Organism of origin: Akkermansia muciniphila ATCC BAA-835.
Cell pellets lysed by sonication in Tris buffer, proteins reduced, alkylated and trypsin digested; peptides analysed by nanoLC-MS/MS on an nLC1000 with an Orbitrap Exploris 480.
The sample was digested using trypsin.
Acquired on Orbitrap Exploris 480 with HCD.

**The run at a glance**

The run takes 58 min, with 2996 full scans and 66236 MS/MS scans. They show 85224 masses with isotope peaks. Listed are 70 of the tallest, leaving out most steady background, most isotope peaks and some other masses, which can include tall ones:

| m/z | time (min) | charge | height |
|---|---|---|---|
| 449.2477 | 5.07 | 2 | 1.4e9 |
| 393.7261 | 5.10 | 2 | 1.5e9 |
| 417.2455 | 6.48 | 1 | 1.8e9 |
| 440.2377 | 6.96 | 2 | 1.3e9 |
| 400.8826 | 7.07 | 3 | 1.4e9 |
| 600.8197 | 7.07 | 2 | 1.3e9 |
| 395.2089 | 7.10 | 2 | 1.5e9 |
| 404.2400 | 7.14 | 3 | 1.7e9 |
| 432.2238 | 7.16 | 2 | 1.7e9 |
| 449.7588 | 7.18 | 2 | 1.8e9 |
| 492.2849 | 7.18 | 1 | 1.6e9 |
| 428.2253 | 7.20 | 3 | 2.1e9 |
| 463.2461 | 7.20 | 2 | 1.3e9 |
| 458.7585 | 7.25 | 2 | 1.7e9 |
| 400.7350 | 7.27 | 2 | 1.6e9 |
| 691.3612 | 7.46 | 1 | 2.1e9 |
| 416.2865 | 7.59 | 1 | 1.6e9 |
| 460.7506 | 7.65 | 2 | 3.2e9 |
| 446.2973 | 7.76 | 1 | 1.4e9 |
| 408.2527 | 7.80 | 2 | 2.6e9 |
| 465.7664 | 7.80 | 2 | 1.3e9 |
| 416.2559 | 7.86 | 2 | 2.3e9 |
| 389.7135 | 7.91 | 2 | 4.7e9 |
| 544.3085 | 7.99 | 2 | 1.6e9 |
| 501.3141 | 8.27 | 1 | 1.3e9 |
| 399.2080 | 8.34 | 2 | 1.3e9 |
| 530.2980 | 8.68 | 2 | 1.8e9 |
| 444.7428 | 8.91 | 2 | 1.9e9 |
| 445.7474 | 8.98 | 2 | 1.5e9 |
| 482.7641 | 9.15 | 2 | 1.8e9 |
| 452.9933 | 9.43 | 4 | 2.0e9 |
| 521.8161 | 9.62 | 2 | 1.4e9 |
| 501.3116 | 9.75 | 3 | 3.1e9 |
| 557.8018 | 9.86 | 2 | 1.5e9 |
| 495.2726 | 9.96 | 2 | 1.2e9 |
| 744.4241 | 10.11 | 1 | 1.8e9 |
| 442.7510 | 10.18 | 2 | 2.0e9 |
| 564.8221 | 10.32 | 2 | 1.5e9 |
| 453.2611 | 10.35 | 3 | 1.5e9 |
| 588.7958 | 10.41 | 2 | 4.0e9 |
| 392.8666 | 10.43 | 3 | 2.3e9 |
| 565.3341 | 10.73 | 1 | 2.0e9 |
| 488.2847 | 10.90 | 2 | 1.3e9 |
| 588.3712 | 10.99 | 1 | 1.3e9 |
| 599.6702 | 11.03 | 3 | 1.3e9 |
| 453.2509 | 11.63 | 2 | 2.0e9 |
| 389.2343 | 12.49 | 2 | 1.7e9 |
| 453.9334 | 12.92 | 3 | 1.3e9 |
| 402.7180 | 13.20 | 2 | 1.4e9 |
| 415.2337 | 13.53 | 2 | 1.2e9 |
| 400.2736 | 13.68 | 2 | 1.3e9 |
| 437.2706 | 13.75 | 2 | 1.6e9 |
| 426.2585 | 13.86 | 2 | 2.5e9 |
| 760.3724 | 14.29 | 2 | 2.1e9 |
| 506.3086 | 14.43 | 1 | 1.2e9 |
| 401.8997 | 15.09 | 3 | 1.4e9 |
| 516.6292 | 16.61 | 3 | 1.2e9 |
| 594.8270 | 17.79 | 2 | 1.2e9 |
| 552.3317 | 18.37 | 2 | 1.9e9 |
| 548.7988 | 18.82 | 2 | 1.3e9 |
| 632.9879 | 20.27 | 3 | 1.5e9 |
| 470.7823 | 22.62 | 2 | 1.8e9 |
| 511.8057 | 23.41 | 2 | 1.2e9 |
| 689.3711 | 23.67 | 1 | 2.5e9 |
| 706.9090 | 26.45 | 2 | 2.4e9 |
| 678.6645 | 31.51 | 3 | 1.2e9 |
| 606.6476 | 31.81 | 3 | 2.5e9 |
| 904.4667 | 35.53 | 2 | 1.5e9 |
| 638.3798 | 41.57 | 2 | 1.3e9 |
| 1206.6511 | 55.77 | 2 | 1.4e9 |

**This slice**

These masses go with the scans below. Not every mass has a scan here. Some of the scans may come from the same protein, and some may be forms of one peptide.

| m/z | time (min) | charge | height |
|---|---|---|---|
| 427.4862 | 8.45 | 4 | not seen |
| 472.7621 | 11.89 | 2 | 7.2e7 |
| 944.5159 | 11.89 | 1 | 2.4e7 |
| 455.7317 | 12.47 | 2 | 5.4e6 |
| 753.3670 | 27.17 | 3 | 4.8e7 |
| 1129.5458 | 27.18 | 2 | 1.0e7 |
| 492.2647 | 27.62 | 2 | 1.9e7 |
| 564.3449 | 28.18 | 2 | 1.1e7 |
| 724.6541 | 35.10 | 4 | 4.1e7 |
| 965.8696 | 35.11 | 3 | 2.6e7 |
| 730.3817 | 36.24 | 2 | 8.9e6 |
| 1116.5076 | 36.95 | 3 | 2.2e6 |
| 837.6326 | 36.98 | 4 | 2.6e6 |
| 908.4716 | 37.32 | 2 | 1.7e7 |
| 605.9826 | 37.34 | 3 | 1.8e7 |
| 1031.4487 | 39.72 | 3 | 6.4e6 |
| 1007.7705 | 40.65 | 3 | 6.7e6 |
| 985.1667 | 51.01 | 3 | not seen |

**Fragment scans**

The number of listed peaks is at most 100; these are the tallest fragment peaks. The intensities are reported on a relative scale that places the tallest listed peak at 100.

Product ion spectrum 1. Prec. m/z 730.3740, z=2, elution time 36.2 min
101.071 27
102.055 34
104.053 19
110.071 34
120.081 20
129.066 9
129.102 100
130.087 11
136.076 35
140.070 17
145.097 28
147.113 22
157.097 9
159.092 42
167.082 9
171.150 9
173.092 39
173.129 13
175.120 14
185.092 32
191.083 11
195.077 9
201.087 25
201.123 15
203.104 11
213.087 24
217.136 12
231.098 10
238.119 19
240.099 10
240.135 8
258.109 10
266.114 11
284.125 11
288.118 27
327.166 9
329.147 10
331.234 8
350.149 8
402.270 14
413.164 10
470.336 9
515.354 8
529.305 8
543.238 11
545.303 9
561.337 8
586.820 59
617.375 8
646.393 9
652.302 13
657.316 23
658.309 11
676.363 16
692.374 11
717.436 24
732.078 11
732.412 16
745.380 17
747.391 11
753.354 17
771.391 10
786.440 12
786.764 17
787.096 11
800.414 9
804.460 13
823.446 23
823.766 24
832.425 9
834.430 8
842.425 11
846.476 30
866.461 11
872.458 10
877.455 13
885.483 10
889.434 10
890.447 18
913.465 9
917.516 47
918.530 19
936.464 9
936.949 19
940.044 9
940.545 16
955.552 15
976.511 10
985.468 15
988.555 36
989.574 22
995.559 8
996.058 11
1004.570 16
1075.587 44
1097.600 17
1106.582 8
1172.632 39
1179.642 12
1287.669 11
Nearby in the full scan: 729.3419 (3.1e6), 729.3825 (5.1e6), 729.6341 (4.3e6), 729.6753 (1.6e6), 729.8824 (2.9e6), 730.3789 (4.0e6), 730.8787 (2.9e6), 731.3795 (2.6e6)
Peak identities: [(129.102, "y(1)-H2O"), (586.820, "y(12)²⁺"), (917.516, "y(9)"), (1075.587, "y(11)"), (1172.632, "y(12)"), (173.092, "b(2)"), (988.555, "y(10)"), (102.055, "E immonium"), (846.476, "y(8)"), (145.097, "a(2)"), (288.118, "b(3)"), (717.436, "y(7)"), (147.113, "y(1)"), (104.053, "M immonium"), (402.270, "y(4)"), (284.125, "internal ADP"), (543.238, "b(6)"), (1287.669, "y(13)"), (130.087, "y(1)-NH3"), (646.393, "y(6)"), (327.166, "internal PSAA"), (331.234, "y(3)"), (515.354, "y(5)")]
Shortlist:
  TADPSAAEAMIAAIK (probable)
Source protein: Chorismate synthase (aroC, B2UNJ5)

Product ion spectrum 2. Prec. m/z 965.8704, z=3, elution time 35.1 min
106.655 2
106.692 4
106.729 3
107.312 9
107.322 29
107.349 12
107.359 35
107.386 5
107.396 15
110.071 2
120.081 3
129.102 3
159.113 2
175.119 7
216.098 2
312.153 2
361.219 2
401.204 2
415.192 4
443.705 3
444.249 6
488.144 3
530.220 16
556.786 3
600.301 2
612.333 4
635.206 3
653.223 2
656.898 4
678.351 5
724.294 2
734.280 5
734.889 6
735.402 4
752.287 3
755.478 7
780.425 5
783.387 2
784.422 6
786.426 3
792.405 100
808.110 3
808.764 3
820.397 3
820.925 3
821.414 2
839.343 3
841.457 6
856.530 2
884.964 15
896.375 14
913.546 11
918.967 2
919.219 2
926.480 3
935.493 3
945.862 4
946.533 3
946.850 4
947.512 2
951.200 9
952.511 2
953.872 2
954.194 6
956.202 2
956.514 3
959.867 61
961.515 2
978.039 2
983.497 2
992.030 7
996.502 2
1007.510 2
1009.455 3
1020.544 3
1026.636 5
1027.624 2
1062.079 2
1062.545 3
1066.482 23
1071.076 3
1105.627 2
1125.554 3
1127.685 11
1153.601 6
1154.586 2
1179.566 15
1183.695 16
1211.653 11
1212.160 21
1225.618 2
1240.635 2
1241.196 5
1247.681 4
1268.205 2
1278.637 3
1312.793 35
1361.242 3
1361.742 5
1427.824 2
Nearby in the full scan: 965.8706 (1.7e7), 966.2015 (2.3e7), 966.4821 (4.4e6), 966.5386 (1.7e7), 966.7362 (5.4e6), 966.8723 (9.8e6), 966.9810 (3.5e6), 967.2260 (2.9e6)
Peak identities: [(792.405, "b(14)²⁺"), (959.867, "p-H2O³⁺"), (1312.793, "y(13)"), (1212.160, "b(23)²⁺ 13C"), (530.220, "b(4)"), (1183.695, "y(23)²⁺"), (884.964, "b(16)²⁺"), (913.546, "y(9)"), (1127.685, "y(11)"), (1211.653, "b(23)²⁺"), (175.119, "y(1)"), (755.478, "y(7)"), (992.030, "b(18)²⁺"), (734.889, "b(13)²⁺"), (1361.742, "y(26)-NH3²⁺"), (1026.636, "y(10)"), (1241.196, "y(24)²⁺"), (678.351, "b(12)²⁺"), (415.192, "b(3)"), (656.898, "y(13)²⁺"), (443.705, "b(7)²⁺"), (820.925, "b(15)²⁺"), (1071.076, "b(20)²⁺"), (1062.545, "b(20)-NH3²⁺"), (926.480, "b(17)-H2O²⁺"), (556.786, "b(9)²⁺"), (1020.544, "b(19)²⁺"), (1361.242, "b(26)²⁺"), (935.493, "b(17)²⁺"), (856.530, "y(8)"), (1427.824, "y(14)"), (361.219, "y(3)"), (1268.205, "b(24)²⁺"), (600.301, "b(10)²⁺"), (1105.627, "y(22)²⁺")]
Shortlist:
  REEDRAEILSGVLDGKTLGTPIAISVR (confident)
Source protein: Chorismate synthase (aroC, B2UNJ5)
Probably co-isolated: ETGCDFVIGLGGGSSMDSAK [z=2] - b(6) 653.223, y(10) 896.375, y(12) 1066.482, y(13) 1179.566, y(14) 1278.637

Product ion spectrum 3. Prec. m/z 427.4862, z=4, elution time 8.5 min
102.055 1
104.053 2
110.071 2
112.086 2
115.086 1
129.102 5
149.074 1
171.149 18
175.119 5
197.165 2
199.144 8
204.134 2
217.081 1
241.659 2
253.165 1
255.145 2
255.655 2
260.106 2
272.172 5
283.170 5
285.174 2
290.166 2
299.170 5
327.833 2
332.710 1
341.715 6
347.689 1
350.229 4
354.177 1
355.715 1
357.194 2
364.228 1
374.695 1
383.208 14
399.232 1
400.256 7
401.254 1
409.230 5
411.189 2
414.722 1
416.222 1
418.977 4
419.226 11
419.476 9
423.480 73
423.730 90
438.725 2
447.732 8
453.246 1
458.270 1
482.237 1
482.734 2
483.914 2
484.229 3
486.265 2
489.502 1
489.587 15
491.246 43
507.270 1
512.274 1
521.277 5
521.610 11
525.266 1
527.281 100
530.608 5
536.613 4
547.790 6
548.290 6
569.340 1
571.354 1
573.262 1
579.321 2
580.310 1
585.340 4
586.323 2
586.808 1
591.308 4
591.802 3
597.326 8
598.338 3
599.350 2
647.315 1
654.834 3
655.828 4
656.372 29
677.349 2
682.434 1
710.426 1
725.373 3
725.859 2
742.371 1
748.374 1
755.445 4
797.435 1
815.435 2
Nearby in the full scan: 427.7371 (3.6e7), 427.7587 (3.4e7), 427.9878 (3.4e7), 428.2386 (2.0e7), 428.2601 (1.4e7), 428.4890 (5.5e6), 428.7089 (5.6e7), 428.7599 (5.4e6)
Peak identities: -
Shortlist: no confident match

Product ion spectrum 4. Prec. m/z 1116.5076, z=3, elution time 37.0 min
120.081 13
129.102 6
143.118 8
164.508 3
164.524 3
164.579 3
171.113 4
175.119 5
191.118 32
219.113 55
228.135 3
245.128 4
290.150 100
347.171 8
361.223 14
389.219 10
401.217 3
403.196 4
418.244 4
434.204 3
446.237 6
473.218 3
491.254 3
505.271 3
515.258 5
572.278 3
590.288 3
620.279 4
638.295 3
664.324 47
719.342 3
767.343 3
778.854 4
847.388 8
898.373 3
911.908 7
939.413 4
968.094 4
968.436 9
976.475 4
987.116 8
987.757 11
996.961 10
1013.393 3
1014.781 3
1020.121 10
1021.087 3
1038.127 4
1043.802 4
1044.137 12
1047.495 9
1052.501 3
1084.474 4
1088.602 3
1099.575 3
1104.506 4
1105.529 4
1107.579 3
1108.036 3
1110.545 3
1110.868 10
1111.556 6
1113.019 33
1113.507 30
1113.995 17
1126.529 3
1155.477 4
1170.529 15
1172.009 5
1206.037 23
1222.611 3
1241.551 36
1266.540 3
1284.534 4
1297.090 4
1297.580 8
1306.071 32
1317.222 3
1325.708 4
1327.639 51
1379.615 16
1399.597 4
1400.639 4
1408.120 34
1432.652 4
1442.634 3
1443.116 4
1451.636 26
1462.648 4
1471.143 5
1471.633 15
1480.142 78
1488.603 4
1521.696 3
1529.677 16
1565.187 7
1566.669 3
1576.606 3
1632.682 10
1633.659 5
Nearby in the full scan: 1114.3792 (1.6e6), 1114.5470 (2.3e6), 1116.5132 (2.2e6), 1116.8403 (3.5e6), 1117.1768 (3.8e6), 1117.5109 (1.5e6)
Peak identities: [(290.150, "b(3)"), (1480.142, "y(26)²⁺"), (219.113, "b(2)"), (1327.639, "y(10)"), (664.324, "y(10)²⁺"), (1241.551, "y(21)²⁺"), (1408.120, "y(24)²⁺"), (1113.019, "y(18)²⁺"), (1306.071, "y(22)²⁺"), (191.118, "a(2)"), (1451.636, "y(25)²⁺"), (1206.037, "y(20)²⁺"), (1379.615, "y(23)²⁺"), (1529.677, "y(27)²⁺"), (1170.529, "y(19)²⁺"), (1471.633, "y(26)-NH3²⁺"), (361.223, "a(4)"), (120.081, "F immonium"), (1044.137, "y(28)³⁺ 13C"), (996.961, "y(16)²⁺"), (1020.121, "y(27)³⁺"), (389.219, "b(4)"), (1047.495, "y(17)²⁺"), (968.436, "y(15)²⁺"), (1297.580, "y(22)-NH3²⁺"), (143.118, "internal AV-CO"), (847.388, "y(13)²⁺"), (911.908, "y(14)²⁺"), (1565.187, "y(28)²⁺"), (446.237, "b(5)"), (175.119, "y(1)"), (1471.143, "y(26)-H2O²⁺"), (515.258, "b(6)-H2O"), (1043.802, "y(28)³⁺"), (778.854, "y(12)²⁺"), (245.128, "internal PF"), (1104.506, "y(18)-NH3²⁺"), (1297.090, "y(22)-H2O²⁺"), (1399.597, "y(24)-NH3²⁺"), (418.244, "a(5)"), (171.113, "internal AV"), (1443.116, "y(25)-NH3²⁺"), (572.278, "b(7)-H2O"), (719.342, "b(8)-H2O"), (228.135, "internal AVG"), (1442.634, "y(25)-H2O²⁺"), (590.288, "b(7)")]
Shortlist:
  AFAVGSGFEAADMTGLEHNDPFYMQGC(+71.04)RVR (likely)
Source protein: Chorismate synthase (aroC, B2UNJ5), if the peptide is right

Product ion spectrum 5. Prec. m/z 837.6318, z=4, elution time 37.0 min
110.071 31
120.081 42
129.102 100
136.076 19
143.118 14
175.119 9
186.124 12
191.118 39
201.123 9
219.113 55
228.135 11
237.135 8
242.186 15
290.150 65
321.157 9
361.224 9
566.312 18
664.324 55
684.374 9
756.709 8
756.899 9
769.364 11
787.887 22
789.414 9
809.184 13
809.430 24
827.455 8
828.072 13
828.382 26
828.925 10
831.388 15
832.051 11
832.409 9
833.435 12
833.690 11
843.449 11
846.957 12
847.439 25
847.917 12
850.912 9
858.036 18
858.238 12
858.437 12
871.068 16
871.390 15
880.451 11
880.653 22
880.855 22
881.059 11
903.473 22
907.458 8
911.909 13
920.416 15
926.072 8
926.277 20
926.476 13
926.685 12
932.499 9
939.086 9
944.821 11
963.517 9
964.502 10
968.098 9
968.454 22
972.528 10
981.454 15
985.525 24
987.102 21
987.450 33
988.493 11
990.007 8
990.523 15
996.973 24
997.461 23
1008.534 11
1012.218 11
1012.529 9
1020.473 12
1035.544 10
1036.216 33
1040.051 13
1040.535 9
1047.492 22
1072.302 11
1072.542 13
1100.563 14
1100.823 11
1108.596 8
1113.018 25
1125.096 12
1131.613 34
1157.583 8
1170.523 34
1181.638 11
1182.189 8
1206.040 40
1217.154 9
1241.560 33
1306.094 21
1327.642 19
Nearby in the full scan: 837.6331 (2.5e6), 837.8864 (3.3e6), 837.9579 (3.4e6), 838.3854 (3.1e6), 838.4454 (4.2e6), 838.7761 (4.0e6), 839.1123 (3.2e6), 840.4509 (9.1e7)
Peak identities: [(290.150, "b(3)"), (664.324, "y(10)²⁺"), (219.113, "b(2)"), (120.081, "F immonium"), (1206.040, "y(20)²⁺"), (191.118, "a(2)"), (1170.523, "y(19)²⁺"), (1241.560, "y(21)²⁺"), (110.071, "H immonium"), (1113.018, "y(18)²⁺"), (996.973, "y(16)²⁺"), (1047.492, "y(17)²⁺"), (968.454, "y(15)²⁺"), (987.102, "y(26)³⁺"), (1306.094, "y(22)²⁺"), (136.076, "Y immonium"), (1327.642, "y(10)"), (911.909, "y(14)²⁺"), (228.135, "internal AVG"), (968.098, "y(25)³⁺"), (789.414, "y(6)"), (939.086, "y(24)³⁺"), (175.119, "y(1)")]
Shortlist:
  AFAVGSGFEAADMTGLEHNDPFYMQGC(+71.04)RVR (likely)
Source protein: Chorismate synthase (aroC, B2UNJ5), if the peptide is right

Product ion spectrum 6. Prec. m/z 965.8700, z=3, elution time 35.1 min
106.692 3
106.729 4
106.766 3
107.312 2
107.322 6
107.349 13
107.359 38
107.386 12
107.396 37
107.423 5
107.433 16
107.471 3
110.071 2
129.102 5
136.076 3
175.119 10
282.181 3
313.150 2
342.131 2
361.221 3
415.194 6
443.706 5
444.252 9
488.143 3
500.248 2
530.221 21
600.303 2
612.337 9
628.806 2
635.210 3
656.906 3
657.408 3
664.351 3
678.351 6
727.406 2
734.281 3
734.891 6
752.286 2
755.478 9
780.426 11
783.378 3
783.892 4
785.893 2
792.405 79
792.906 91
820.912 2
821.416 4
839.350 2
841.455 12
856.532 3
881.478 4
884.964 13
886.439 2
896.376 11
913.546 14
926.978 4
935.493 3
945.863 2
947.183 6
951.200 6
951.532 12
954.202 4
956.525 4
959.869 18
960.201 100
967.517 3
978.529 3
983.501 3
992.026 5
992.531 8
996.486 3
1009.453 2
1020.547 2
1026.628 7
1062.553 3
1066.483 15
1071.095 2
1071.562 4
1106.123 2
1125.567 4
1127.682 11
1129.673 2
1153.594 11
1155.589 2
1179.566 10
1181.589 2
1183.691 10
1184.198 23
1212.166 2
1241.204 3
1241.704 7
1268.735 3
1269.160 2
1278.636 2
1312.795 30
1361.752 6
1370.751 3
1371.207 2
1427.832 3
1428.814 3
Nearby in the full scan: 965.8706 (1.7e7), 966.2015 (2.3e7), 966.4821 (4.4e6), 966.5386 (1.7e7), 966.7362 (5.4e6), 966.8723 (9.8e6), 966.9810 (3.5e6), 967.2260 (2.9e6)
The same precursor as scan 2 and at about the same time. The peaks in common include that scan's y(9), y(10), y(11), y(13), y(13)²⁺, y(14), y(23)²⁺ and y(24)²⁺.
Peak identities: [(960.201, "p-NH3³⁺"), (792.906, "b(14)²⁺ 13C"), (792.405, "b(14)²⁺"), (1312.795, "y(13)"), (1184.198, "y(23)²⁺ 13C"), (530.221, "b(4)"), (959.869, "p-H2O³⁺"), (913.546, "y(9)"), (884.964, "b(16)²⁺"), (1127.682, "y(11)"), (1183.691, "y(23)²⁺"), (175.119, "y(1)"), (755.478, "y(7)"), (992.531, "b(18)²⁺ 13C"), (1026.628, "y(10)"), (1241.704, "y(24)²⁺ 13C"), (734.891, "b(13)²⁺"), (415.194, "b(3)"), (678.351, "b(12)²⁺"), (1361.752, "y(26)-NH3²⁺"), (443.706, "b(7)²⁺"), (992.026, "b(18)²⁺"), (783.892, "b(14)-NH3²⁺"), (926.978, "b(17)-NH3²⁺"), (821.416, "b(15)²⁺ 13C"), (1062.553, "b(20)-NH3²⁺"), (856.532, "y(8)"), (1241.204, "y(24)²⁺"), (657.408, "y(13)²⁺ 13C"), (361.221, "y(3)"), (282.181, "internal PIA"), (935.493, "b(17)²⁺"), (1427.832, "y(14)"), (656.906, "y(13)²⁺"), (500.248, "b(8)²⁺"), (628.806, "b(11)²⁺"), (1020.547, "b(19)²⁺"), (600.303, "b(10)²⁺"), (1181.589, "b(10)-H2O"), (820.912, "b(15)²⁺")]
Shortlist:
  REEDRAEILSGVLDGKTLGTPIAISVR (confident)
Source protein: Chorismate synthase (aroC, B2UNJ5)
Probably co-isolated: ETGCDFVIGLGGGSSMDSAK [z=2] - y(10) 896.376, y(12) 1066.483, y(13) 1179.566, y(14) 1278.636

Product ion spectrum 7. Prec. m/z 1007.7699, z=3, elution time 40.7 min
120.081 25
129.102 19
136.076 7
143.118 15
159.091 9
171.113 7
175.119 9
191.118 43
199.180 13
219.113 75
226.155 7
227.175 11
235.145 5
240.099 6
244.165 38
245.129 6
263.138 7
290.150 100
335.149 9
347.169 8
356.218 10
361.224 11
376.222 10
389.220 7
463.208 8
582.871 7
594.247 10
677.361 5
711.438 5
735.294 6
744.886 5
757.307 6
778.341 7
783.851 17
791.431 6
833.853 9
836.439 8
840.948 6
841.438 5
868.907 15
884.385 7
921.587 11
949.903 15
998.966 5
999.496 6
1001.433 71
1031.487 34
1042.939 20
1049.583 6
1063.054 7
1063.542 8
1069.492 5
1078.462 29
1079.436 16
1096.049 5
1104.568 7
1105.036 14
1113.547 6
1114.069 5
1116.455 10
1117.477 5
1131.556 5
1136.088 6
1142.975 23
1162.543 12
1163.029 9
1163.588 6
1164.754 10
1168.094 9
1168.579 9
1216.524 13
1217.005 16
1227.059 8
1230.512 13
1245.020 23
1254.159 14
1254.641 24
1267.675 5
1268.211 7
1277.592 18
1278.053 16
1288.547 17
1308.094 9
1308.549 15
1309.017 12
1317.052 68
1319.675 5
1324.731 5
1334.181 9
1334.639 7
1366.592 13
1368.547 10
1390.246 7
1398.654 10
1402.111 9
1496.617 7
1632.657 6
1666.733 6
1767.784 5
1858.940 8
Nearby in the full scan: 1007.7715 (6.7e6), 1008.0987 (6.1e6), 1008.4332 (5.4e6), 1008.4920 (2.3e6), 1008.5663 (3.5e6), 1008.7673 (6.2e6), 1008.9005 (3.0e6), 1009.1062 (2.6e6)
Peak identities: [(290.150, "b(3)"), (219.113, "b(2)"), (1001.433, "y(8)"), (1317.052, "y(24)²⁺"), (191.118, "a(2)"), (1078.462, "y(19)²⁺"), (120.081, "F immonium"), (1142.975, "y(20)²⁺"), (1245.020, "y(22)²⁺"), (1042.939, "y(18)²⁺"), (1288.547, "y(23)²⁺"), (1308.549, "y(24)-NH3²⁺"), (949.903, "y(16)²⁺"), (143.118, "internal AV-CO"), (1230.512, "y(10)"), (1366.592, "y(25)²⁺"), (1216.524, "y(21)²⁺"), (361.224, "a(4)"), (1116.455, "y(9)"), (594.247, "y(5)"), (1402.111, "y(26)²⁺"), (175.119, "y(1)"), (335.149, "y(3)"), (833.853, "y(14)²⁺"), (463.208, "y(4)"), (171.113, "internal AV"), (136.076, "Y immonium"), (389.220, "b(4)"), (1496.617, "y(12)"), (884.385, "y(15)²⁺"), (245.129, "internal PF"), (1666.733, "y(14)"), (757.307, "y(6)"), (1767.784, "y(15)")]
Shortlist:
  AFAVGSGFEAADMTGLEHNDPFYMQGCR (confident)
Source protein: Chorismate synthase (aroC, B2UNJ5)

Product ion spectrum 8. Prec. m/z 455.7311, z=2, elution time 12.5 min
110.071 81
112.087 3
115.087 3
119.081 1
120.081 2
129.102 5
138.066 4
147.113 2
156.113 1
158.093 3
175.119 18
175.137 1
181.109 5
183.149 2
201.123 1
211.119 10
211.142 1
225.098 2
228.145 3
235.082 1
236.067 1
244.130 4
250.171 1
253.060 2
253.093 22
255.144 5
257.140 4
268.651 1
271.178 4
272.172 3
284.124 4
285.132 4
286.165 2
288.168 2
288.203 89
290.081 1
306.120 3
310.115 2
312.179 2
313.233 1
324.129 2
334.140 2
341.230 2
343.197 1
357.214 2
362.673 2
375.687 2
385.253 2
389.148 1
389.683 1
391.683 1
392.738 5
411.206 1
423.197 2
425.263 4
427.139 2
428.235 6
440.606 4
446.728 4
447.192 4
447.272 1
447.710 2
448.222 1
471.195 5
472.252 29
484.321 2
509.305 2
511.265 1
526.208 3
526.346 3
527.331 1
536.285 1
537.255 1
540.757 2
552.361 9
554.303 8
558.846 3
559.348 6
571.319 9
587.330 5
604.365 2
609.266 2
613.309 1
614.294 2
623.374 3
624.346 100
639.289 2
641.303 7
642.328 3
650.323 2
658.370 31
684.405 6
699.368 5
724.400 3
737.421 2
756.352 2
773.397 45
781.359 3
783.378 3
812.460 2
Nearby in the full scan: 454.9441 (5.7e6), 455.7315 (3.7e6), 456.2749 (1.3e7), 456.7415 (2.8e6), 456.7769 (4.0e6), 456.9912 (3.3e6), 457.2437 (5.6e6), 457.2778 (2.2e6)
Peak identities: [(110.071, "H immonium"), (773.397, "y(7)"), (658.370, "y(6)"), (253.093, "b(2)"), (175.119, "y(1)"), (587.330, "y(5)"), (255.144, "y(2)-NH3"), (446.728, "p-H2O²⁺"), (158.093, "y(1)-NH3"), (306.120, "b(3)-H2O"), (112.087, "R-NH3 immonium"), (272.172, "y(2)"), (526.208, "b(5)"), (427.139, "b(4)"), (639.289, "b(6)"), (484.321, "y(4)"), (324.129, "b(3)"), (385.253, "y(3)"), (225.098, "a(2)"), (235.082, "b(2)-H2O"), (290.081, "internal DAC"), (389.148, "internal DACV")]
Shortlist:
  HDACVLPR (confident)
Source protein: Chorismate synthase (aroC, B2UNJ5)
Probably co-isolated: ARIPADIR [z=2] - b(2) 228.145, y(2) 288.203, b(3) 341.230, y(5) 571.319, b(6) 624.346, y(6) 684.405

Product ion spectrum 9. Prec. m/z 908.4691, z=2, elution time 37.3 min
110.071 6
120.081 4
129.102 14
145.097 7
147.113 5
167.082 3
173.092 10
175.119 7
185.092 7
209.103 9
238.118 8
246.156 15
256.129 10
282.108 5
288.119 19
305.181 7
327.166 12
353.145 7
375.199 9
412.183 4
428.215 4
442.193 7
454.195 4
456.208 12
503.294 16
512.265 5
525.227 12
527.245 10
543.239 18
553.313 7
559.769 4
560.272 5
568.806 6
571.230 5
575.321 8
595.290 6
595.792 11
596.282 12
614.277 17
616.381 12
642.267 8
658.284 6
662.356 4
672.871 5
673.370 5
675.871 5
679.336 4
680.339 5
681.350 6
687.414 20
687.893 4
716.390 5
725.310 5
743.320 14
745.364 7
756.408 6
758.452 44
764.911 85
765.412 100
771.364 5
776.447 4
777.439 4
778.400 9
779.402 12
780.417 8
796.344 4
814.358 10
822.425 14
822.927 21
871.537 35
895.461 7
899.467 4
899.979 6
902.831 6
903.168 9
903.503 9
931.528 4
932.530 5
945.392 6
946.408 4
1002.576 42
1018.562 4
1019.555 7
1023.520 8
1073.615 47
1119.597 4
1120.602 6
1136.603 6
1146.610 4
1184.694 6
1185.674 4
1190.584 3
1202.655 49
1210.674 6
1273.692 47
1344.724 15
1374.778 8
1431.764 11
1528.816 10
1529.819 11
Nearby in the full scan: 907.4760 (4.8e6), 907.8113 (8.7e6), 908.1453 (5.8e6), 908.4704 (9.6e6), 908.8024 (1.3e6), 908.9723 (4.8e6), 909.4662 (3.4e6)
Relative to scan 1, the neutral mass is about 356.19 Da heavier. Shared peaks include that scan's b(2), b(3) and b(6). Shifted by that mass: that scan's y(1) to 503.294 (y(4) here), y(3) to 687.414 (y(6) here), y(4) to 758.452 (y(7) here), y(5) to 871.537 (y(8) here), y(6) to 1002.576 (y(9) here).
Peak identities: [(765.412, "y(15)²⁺ 13C"), (764.911, "y(15)²⁺"), (1202.655, "y(11)"), (1273.692, "y(12)"), (1073.615, "y(10)"), (758.452, "y(7)"), (1002.576, "y(9)"), (871.537, "y(8)"), (822.927, "y(16)²⁺ 13C"), (687.414, "y(6)"), (288.119, "b(3)"), (543.239, "b(6)"), (614.277, "b(7)"), (503.294, "y(4)"), (1344.724, "y(13)"), (246.156, "y(2)"), (743.320, "b(8)"), (822.425, "y(16)²⁺"), (616.381, "y(5)"), (525.227, "b(6)-H2O"), (456.208, "internal PSAAE"), (327.166, "internal PSAA"), (1529.819, "y(15) 13C"), (1431.764, "y(14)"), (1528.816, "y(15)"), (256.129, "internal PSA"), (814.358, "b(9)"), (173.092, "b(2)"), (527.245, "internal PSAAEA"), (375.199, "y(3)"), (238.118, "internal PSA-H2O"), (175.119, "y(1)"), (145.097, "a(2)"), (185.092, "internal PS"), (945.392, "b(10)"), (673.370, "y(13)²⁺ 13C"), (716.390, "y(14)²⁺"), (725.310, "b(8)-H2O"), (672.871, "y(13)²⁺"), (899.467, "p-H2O²⁺"), (796.344, "b(9)-H2O"), (454.195, "b(5)-H2O"), (167.082, "internal PS-H2O")]
Shortlist:
  TADPSAAEAMIAAIKEAR (confident)
Source protein: Chorismate synthase (aroC, B2UNJ5)
Probably co-isolated: AHYAVHVPGGEAIGELTSGVLSPSLMK [z=3] - y(1) 147.113, b(2) 209.103, y(5) 575.321, y(6) 662.356, b(6) 679.336, b(7) 778.400, y(9) 931.528, y(10) 1018.562

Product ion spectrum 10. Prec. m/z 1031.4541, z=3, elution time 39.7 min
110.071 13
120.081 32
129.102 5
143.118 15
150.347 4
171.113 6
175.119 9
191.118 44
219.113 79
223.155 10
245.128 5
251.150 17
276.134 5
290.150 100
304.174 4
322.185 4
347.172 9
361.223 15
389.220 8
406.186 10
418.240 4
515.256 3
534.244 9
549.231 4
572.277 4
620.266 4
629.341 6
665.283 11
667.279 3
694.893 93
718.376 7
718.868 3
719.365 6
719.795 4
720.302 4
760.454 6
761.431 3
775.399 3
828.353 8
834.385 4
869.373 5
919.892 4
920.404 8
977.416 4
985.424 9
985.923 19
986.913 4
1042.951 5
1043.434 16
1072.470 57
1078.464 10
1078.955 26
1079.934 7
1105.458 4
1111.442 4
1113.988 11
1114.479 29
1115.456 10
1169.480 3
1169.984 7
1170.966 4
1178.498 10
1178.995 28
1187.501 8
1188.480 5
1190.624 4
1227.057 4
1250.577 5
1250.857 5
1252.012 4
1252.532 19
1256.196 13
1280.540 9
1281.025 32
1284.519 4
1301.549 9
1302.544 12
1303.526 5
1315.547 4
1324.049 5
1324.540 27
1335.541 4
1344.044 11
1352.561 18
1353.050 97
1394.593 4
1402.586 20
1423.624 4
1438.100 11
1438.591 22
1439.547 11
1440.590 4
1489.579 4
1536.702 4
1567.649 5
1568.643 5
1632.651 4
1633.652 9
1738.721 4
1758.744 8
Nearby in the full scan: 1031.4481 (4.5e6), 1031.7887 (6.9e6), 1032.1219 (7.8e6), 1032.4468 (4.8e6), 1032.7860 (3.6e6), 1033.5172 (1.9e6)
Compared with scan 7, the neutral mass is about 71.05 Da heavier. Shared peaks include scan 7's b(2), b(3), b(4) and y(1). Shifted by that mass: that scan's y(6) to 828.353, y(8) to 1072.470, y(9) to 1187.501, y(10) to 1301.549, y(12) to 1567.649.
Peak identities: [(290.150, "b(3)"), (219.113, "b(2)"), (1072.470, "y(8)"), (191.118, "a(2)"), (120.081, "F immonium"), (1178.995, "y(20)²⁺ 13C"), (1438.591, "y(11)"), (985.923, "y(16)²⁺ 13C"), (1352.561, "y(24)²⁺"), (143.118, "internal AV-CO"), (361.223, "a(4)"), (110.071, "H immonium"), (1302.544, "y(10) 13C"), (1344.044, "y(24)-NH3²⁺"), (1113.988, "y(19)²⁺"), (665.283, "y(5)"), (1178.498, "y(20)²⁺"), (1078.464, "y(18)²⁺"), (406.186, "y(3)"), (1301.549, "y(10)"), (534.244, "y(4)"), (175.119, "y(1)"), (1280.540, "y(22)²⁺"), (985.424, "y(16)²⁺"), (1187.501, "y(9)"), (389.220, "b(4)"), (828.353, "y(6)"), (1169.984, "y(20)-NH3²⁺"), (171.113, "internal AV"), (719.365, "b(8)-H2O"), (1568.643, "y(12) 13C"), (869.373, "y(14)²⁺"), (1042.951, "y(17)²⁺"), (245.128, "internal PF"), (1567.649, "y(12)"), (1324.049, "y(23)²⁺"), (1335.541, "b(25)-NH3²⁺"), (919.892, "y(15)²⁺"), (720.302, "y(11)²⁺ 13C"), (1105.458, "y(19)-NH3²⁺"), (719.795, "y(11)²⁺"), (1252.012, "y(21)²⁺"), (1284.519, "y(10)-NH3"), (572.277, "b(7)-H2O"), (1394.593, "b(15)-H2O"), (1315.547, "y(23)-NH3²⁺"), (1169.480, "y(9)-H2O"), (515.256, "b(6)-H2O")]
Shortlist:
  AFAVGSGFEAADMTGLEHNDPFYMQGC(+71.04)R (likely)
Source protein: Chorismate synthase (aroC, B2UNJ5), if the peptide is right

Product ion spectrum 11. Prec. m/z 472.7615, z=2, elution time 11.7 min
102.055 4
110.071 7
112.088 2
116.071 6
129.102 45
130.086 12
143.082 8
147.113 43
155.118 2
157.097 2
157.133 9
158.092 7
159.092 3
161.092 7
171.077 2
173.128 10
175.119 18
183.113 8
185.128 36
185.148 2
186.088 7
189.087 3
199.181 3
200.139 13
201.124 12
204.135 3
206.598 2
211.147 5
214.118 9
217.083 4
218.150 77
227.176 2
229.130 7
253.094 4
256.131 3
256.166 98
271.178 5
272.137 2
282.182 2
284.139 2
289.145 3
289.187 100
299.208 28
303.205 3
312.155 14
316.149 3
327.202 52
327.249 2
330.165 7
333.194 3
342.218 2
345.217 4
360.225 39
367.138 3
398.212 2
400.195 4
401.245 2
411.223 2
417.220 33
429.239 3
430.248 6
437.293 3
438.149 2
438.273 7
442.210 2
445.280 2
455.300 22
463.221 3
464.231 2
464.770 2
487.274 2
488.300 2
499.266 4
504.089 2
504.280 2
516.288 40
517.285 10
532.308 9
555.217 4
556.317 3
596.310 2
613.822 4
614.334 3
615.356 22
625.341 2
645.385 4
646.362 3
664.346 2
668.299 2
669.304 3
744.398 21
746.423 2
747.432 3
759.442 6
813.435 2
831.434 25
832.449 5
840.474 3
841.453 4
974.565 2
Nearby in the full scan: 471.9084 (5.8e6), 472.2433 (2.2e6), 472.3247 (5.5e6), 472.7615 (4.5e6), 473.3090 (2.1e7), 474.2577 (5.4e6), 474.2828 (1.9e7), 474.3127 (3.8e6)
Peak identities: [(256.166, "internal VVG"), (327.202, "internal VVGA"), (516.288, "y(5)"), (417.220, "y(4)"), (831.434, "y(8)"), (615.356, "y(6)"), (744.398, "y(7)"), (175.119, "y(1)"), (312.155, "b(3)-H2O"), (201.124, "b(2)"), (173.128, "a(2)"), (183.113, "b(2)-H2O"), (158.092, "y(1)-NH3"), (330.165, "b(3)"), (102.055, "E immonium"), (499.266, "y(5)-NH3"), (400.195, "y(4)-NH3"), (316.149, "internal SEV"), (429.239, "b(4)"), (112.088, "R-NH3 immonium"), (411.223, "b(4)-H2O"), (272.137, "y(2)-NH3")]
Shortlist:
  LSEVVGANR (confident)
Source protein: DUF1848 domain-containing protein (Amuc_1315, B2URQ4)
Probably co-isolated: STDHNITKSPWK [z=3] - y(1) 147.113, b(2) 189.087, y(2) 333.194, y(3) 430.248, b(5) 555.217, b(6) 668.299, y(6) 746.423

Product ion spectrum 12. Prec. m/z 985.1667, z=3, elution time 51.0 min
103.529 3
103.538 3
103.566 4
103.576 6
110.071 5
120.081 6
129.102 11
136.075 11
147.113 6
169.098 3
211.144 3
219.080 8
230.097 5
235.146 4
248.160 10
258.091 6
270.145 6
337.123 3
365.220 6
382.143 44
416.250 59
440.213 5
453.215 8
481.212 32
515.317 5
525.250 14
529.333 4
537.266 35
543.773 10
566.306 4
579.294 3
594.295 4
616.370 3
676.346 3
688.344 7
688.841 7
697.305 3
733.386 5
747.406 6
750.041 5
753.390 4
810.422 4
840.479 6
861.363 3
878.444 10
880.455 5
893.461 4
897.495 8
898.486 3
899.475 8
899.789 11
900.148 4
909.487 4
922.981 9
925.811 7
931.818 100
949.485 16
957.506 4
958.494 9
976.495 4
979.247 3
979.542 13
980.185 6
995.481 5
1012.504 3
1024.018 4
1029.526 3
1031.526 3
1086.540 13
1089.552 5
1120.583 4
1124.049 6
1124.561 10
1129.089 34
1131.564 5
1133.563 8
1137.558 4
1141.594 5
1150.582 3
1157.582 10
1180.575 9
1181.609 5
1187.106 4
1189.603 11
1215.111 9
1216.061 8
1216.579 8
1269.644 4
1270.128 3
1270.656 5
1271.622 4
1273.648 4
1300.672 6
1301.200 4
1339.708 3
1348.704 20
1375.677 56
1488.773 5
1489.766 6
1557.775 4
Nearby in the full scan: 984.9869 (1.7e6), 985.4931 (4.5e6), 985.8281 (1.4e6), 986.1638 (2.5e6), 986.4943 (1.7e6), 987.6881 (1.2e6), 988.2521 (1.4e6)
Peak identities: [(931.818, "y(27)³⁺"), (416.250, "y(4)"), (537.266, "internal PPGLGD"), (1129.089, "y(21)²⁺"), (1348.704, "y(26)²⁺"), (949.485, "y(9)"), (525.250, "b(6)"), (1086.540, "y(10)"), (129.102, "y(1)-H2O"), (878.444, "y(8)"), (248.160, "y(2)"), (543.773, "y(10)²⁺"), (1157.582, "y(11)"), (1215.111, "y(23)²⁺"), (147.113, "y(1)"), (258.091, "b(3)"), (120.081, "F immonium"), (747.406, "y(7)"), (270.145, "internal PAT"), (365.220, "internal PPGL"), (230.097, "a(3)"), (440.213, "internal PGLGD"), (110.071, "H immonium"), (1270.656, "y(12)"), (957.506, "y(18)²⁺"), (529.333, "y(5)"), (1120.583, "y(21)-NH3²⁺"), (1557.775, "y(15)"), (697.305, "b(8)"), (616.370, "y(6)"), (579.294, "y(11)²⁺")]
Shortlist:
  GCPPGLGDPVFDKLDATLAHAMMSIPATK (probable)
Source protein: Chorismate synthase (aroC, B2UNJ5)

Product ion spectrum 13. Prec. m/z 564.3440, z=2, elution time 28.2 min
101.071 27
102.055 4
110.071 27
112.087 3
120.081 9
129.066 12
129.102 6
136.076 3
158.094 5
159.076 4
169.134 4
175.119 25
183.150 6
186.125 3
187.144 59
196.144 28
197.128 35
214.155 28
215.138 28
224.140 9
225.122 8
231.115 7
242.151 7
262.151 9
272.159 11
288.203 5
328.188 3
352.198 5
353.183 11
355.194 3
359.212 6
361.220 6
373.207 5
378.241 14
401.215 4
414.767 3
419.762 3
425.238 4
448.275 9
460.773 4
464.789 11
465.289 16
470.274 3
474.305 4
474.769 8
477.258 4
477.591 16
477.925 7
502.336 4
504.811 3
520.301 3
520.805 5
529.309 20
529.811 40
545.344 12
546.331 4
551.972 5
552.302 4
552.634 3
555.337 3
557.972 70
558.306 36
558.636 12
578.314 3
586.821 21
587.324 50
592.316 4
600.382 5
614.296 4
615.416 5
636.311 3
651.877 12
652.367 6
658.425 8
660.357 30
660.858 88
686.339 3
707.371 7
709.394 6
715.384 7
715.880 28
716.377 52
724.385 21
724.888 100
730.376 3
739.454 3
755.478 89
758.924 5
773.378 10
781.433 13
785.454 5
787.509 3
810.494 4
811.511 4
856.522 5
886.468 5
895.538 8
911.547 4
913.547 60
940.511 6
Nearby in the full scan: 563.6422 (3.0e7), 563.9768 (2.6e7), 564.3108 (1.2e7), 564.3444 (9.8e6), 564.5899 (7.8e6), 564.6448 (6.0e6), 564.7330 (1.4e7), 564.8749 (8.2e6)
Relative to scan 6, this peptide measures about 1767.91 Da lighter. Shared peaks include that scan's y(1), y(3), y(7), y(8) and y(9).
Peak identities: [(755.478, "y(7)"), (913.547, "y(9)"), (187.144, "a(2)"), (197.128, "b(2)-H2O"), (215.138, "b(2)"), (175.119, "y(1)"), (378.241, "y(7)²⁺"), (545.344, "y(5)"), (272.159, "b(3)"), (448.275, "y(9)-H2O²⁺"), (895.538, "y(9)-H2O"), (658.425, "y(6)"), (361.220, "y(3)"), (373.207, "b(4)"), (856.522, "y(8)"), (158.094, "y(1)-NH3"), (474.305, "y(4)"), (555.337, "p-H2O²⁺"), (112.087, "R-NH3 immonium"), (419.762, "y(8)-H2O²⁺"), (355.194, "b(4)-H2O"), (504.811, "y(10)-H2O²⁺")]
Shortlist:
  TLGTPIAISVR (confident)
Source protein: Chorismate synthase (aroC, B2UNJ5)

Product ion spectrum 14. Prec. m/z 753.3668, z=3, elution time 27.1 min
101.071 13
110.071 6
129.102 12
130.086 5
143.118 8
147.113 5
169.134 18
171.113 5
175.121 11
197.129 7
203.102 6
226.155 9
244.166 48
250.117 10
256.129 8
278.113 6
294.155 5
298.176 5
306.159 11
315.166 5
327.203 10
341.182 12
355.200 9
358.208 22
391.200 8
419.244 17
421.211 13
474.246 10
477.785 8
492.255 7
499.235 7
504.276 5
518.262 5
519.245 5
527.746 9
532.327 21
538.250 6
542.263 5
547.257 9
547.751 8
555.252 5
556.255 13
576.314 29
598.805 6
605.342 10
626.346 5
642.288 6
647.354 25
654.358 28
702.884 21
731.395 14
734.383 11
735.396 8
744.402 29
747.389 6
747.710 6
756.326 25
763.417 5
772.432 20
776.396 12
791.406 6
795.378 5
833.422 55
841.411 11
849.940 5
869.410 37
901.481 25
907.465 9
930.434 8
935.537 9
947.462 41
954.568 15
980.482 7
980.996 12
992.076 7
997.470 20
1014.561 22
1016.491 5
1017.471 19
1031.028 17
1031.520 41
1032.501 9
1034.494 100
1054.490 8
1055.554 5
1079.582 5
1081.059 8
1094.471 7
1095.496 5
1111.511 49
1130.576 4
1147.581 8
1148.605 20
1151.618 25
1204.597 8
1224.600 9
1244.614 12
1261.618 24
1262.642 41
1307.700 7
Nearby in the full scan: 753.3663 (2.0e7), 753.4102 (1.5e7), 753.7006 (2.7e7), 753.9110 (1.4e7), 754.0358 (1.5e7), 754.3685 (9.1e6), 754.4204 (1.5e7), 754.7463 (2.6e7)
Peak identities: [(1034.494, "y(9)"), (833.422, "y(7)"), (1111.511, "b(12)"), (947.462, "y(8)"), (869.410, "b(9)"), (756.326, "b(8)"), (647.354, "y(5)"), (1261.618, "y(12)"), (532.327, "y(4)"), (997.470, "b(10)"), (1017.471, "y(9)-NH3"), (419.244, "y(3)"), (556.255, "b(12)²⁺"), (101.071, "Q immonium"), (776.396, "y(6)"), (306.159, "y(2)"), (175.121, "y(1)"), (841.411, "a(9)"), (1224.600, "b(13)"), (527.746, "b(11)²⁺"), (547.257, "b(12)-H2O²⁺"), (547.751, "b(12)-NH3²⁺"), (1204.597, "y(11)"), (930.434, "y(8)-NH3"), (1054.490, "b(11)"), (1147.581, "y(10)"), (143.118, "internal GI-CO"), (499.235, "b(10)²⁺"), (110.071, "H immonium"), (203.102, "b(2)"), (642.288, "b(6)"), (171.113, "internal GI"), (315.166, "internal ISN"), (1016.491, "y(9)-H2O"), (555.252, "b(5)")]
Shortlist:
  TTTNHSGGIQGGISNGEDILMR (confident)
Source protein: Chorismate synthase (aroC, B2UNJ5)
Probably co-isolated: TPGVHLEGPFINPK [z=2] - y(1) 147.113, y(2) 244.166, b(3) 256.129, b(4) 355.200, y(3) 358.208, b(5) 492.255, b(6) 605.342, b(7) 734.383, y(7) 772.432, b(8) 791.406, y(8) 901.481, y(9) 1014.561, b(11) 1148.605, y(10) 1151.618

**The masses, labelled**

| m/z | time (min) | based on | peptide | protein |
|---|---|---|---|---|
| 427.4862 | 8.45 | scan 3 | not assigned | - |
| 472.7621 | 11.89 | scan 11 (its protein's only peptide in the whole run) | LSEVVGANR | DUF1848 domain-containing protein (B2URQ4) (rests on one peptide) |
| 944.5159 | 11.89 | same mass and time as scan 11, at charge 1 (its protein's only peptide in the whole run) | LSEVVGANR | DUF1848 domain-containing protein (B2URQ4) (rests on one peptide) |
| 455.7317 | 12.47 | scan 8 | HDACVLPR | aroC |
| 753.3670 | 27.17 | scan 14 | TTTNHSGGIQGGISNGEDILMR | aroC |
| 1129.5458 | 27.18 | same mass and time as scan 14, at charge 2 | TTTNHSGGIQGGISNGEDILMR | aroC |
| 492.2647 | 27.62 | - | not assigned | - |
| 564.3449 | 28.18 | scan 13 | TLGTPIAISVR | aroC |
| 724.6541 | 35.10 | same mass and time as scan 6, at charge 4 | REEDRAEILSGVLDGKTLGTPIAISVR | aroC |
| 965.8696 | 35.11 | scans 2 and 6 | REEDRAEILSGVLDGKTLGTPIAISVR | aroC |
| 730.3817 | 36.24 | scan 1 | TADPSAAEAMIAAIK | aroC |
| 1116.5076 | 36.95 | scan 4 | AFAVGSGFEAADMTGLEHNDPFYMQGC(+71.04)RVR (uncertain) | aroC, if the peptide is right |
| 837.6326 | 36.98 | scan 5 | AFAVGSGFEAADMTGLEHNDPFYMQGC(+71.04)RVR (uncertain) | aroC, if the peptide is right |
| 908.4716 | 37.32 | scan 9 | TADPSAAEAMIAAIKEAR | aroC |
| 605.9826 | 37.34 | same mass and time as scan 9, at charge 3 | TADPSAAEAMIAAIKEAR | aroC |
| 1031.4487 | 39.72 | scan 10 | AFAVGSGFEAADMTGLEHNDPFYMQGC(+71.04)R (uncertain) | aroC, if the peptide is right |
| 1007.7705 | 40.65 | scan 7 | AFAVGSGFEAADMTGLEHNDPFYMQGCR | aroC |
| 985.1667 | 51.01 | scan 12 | GCPPGLGDPVFDKLDATLAHAMMSIPATK | aroC |

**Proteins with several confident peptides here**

- Scans 1, 2, 6, 7, 8, 9, 12, 13 and 14: 8 peptides of Chorismate synthase (aroC, B2UNJ5). These scans cover residues 59-85, 184-201, 217-273, 276-297 and 328-335 of its 361 residues. Scans 4, 5 and 10 may belong here too.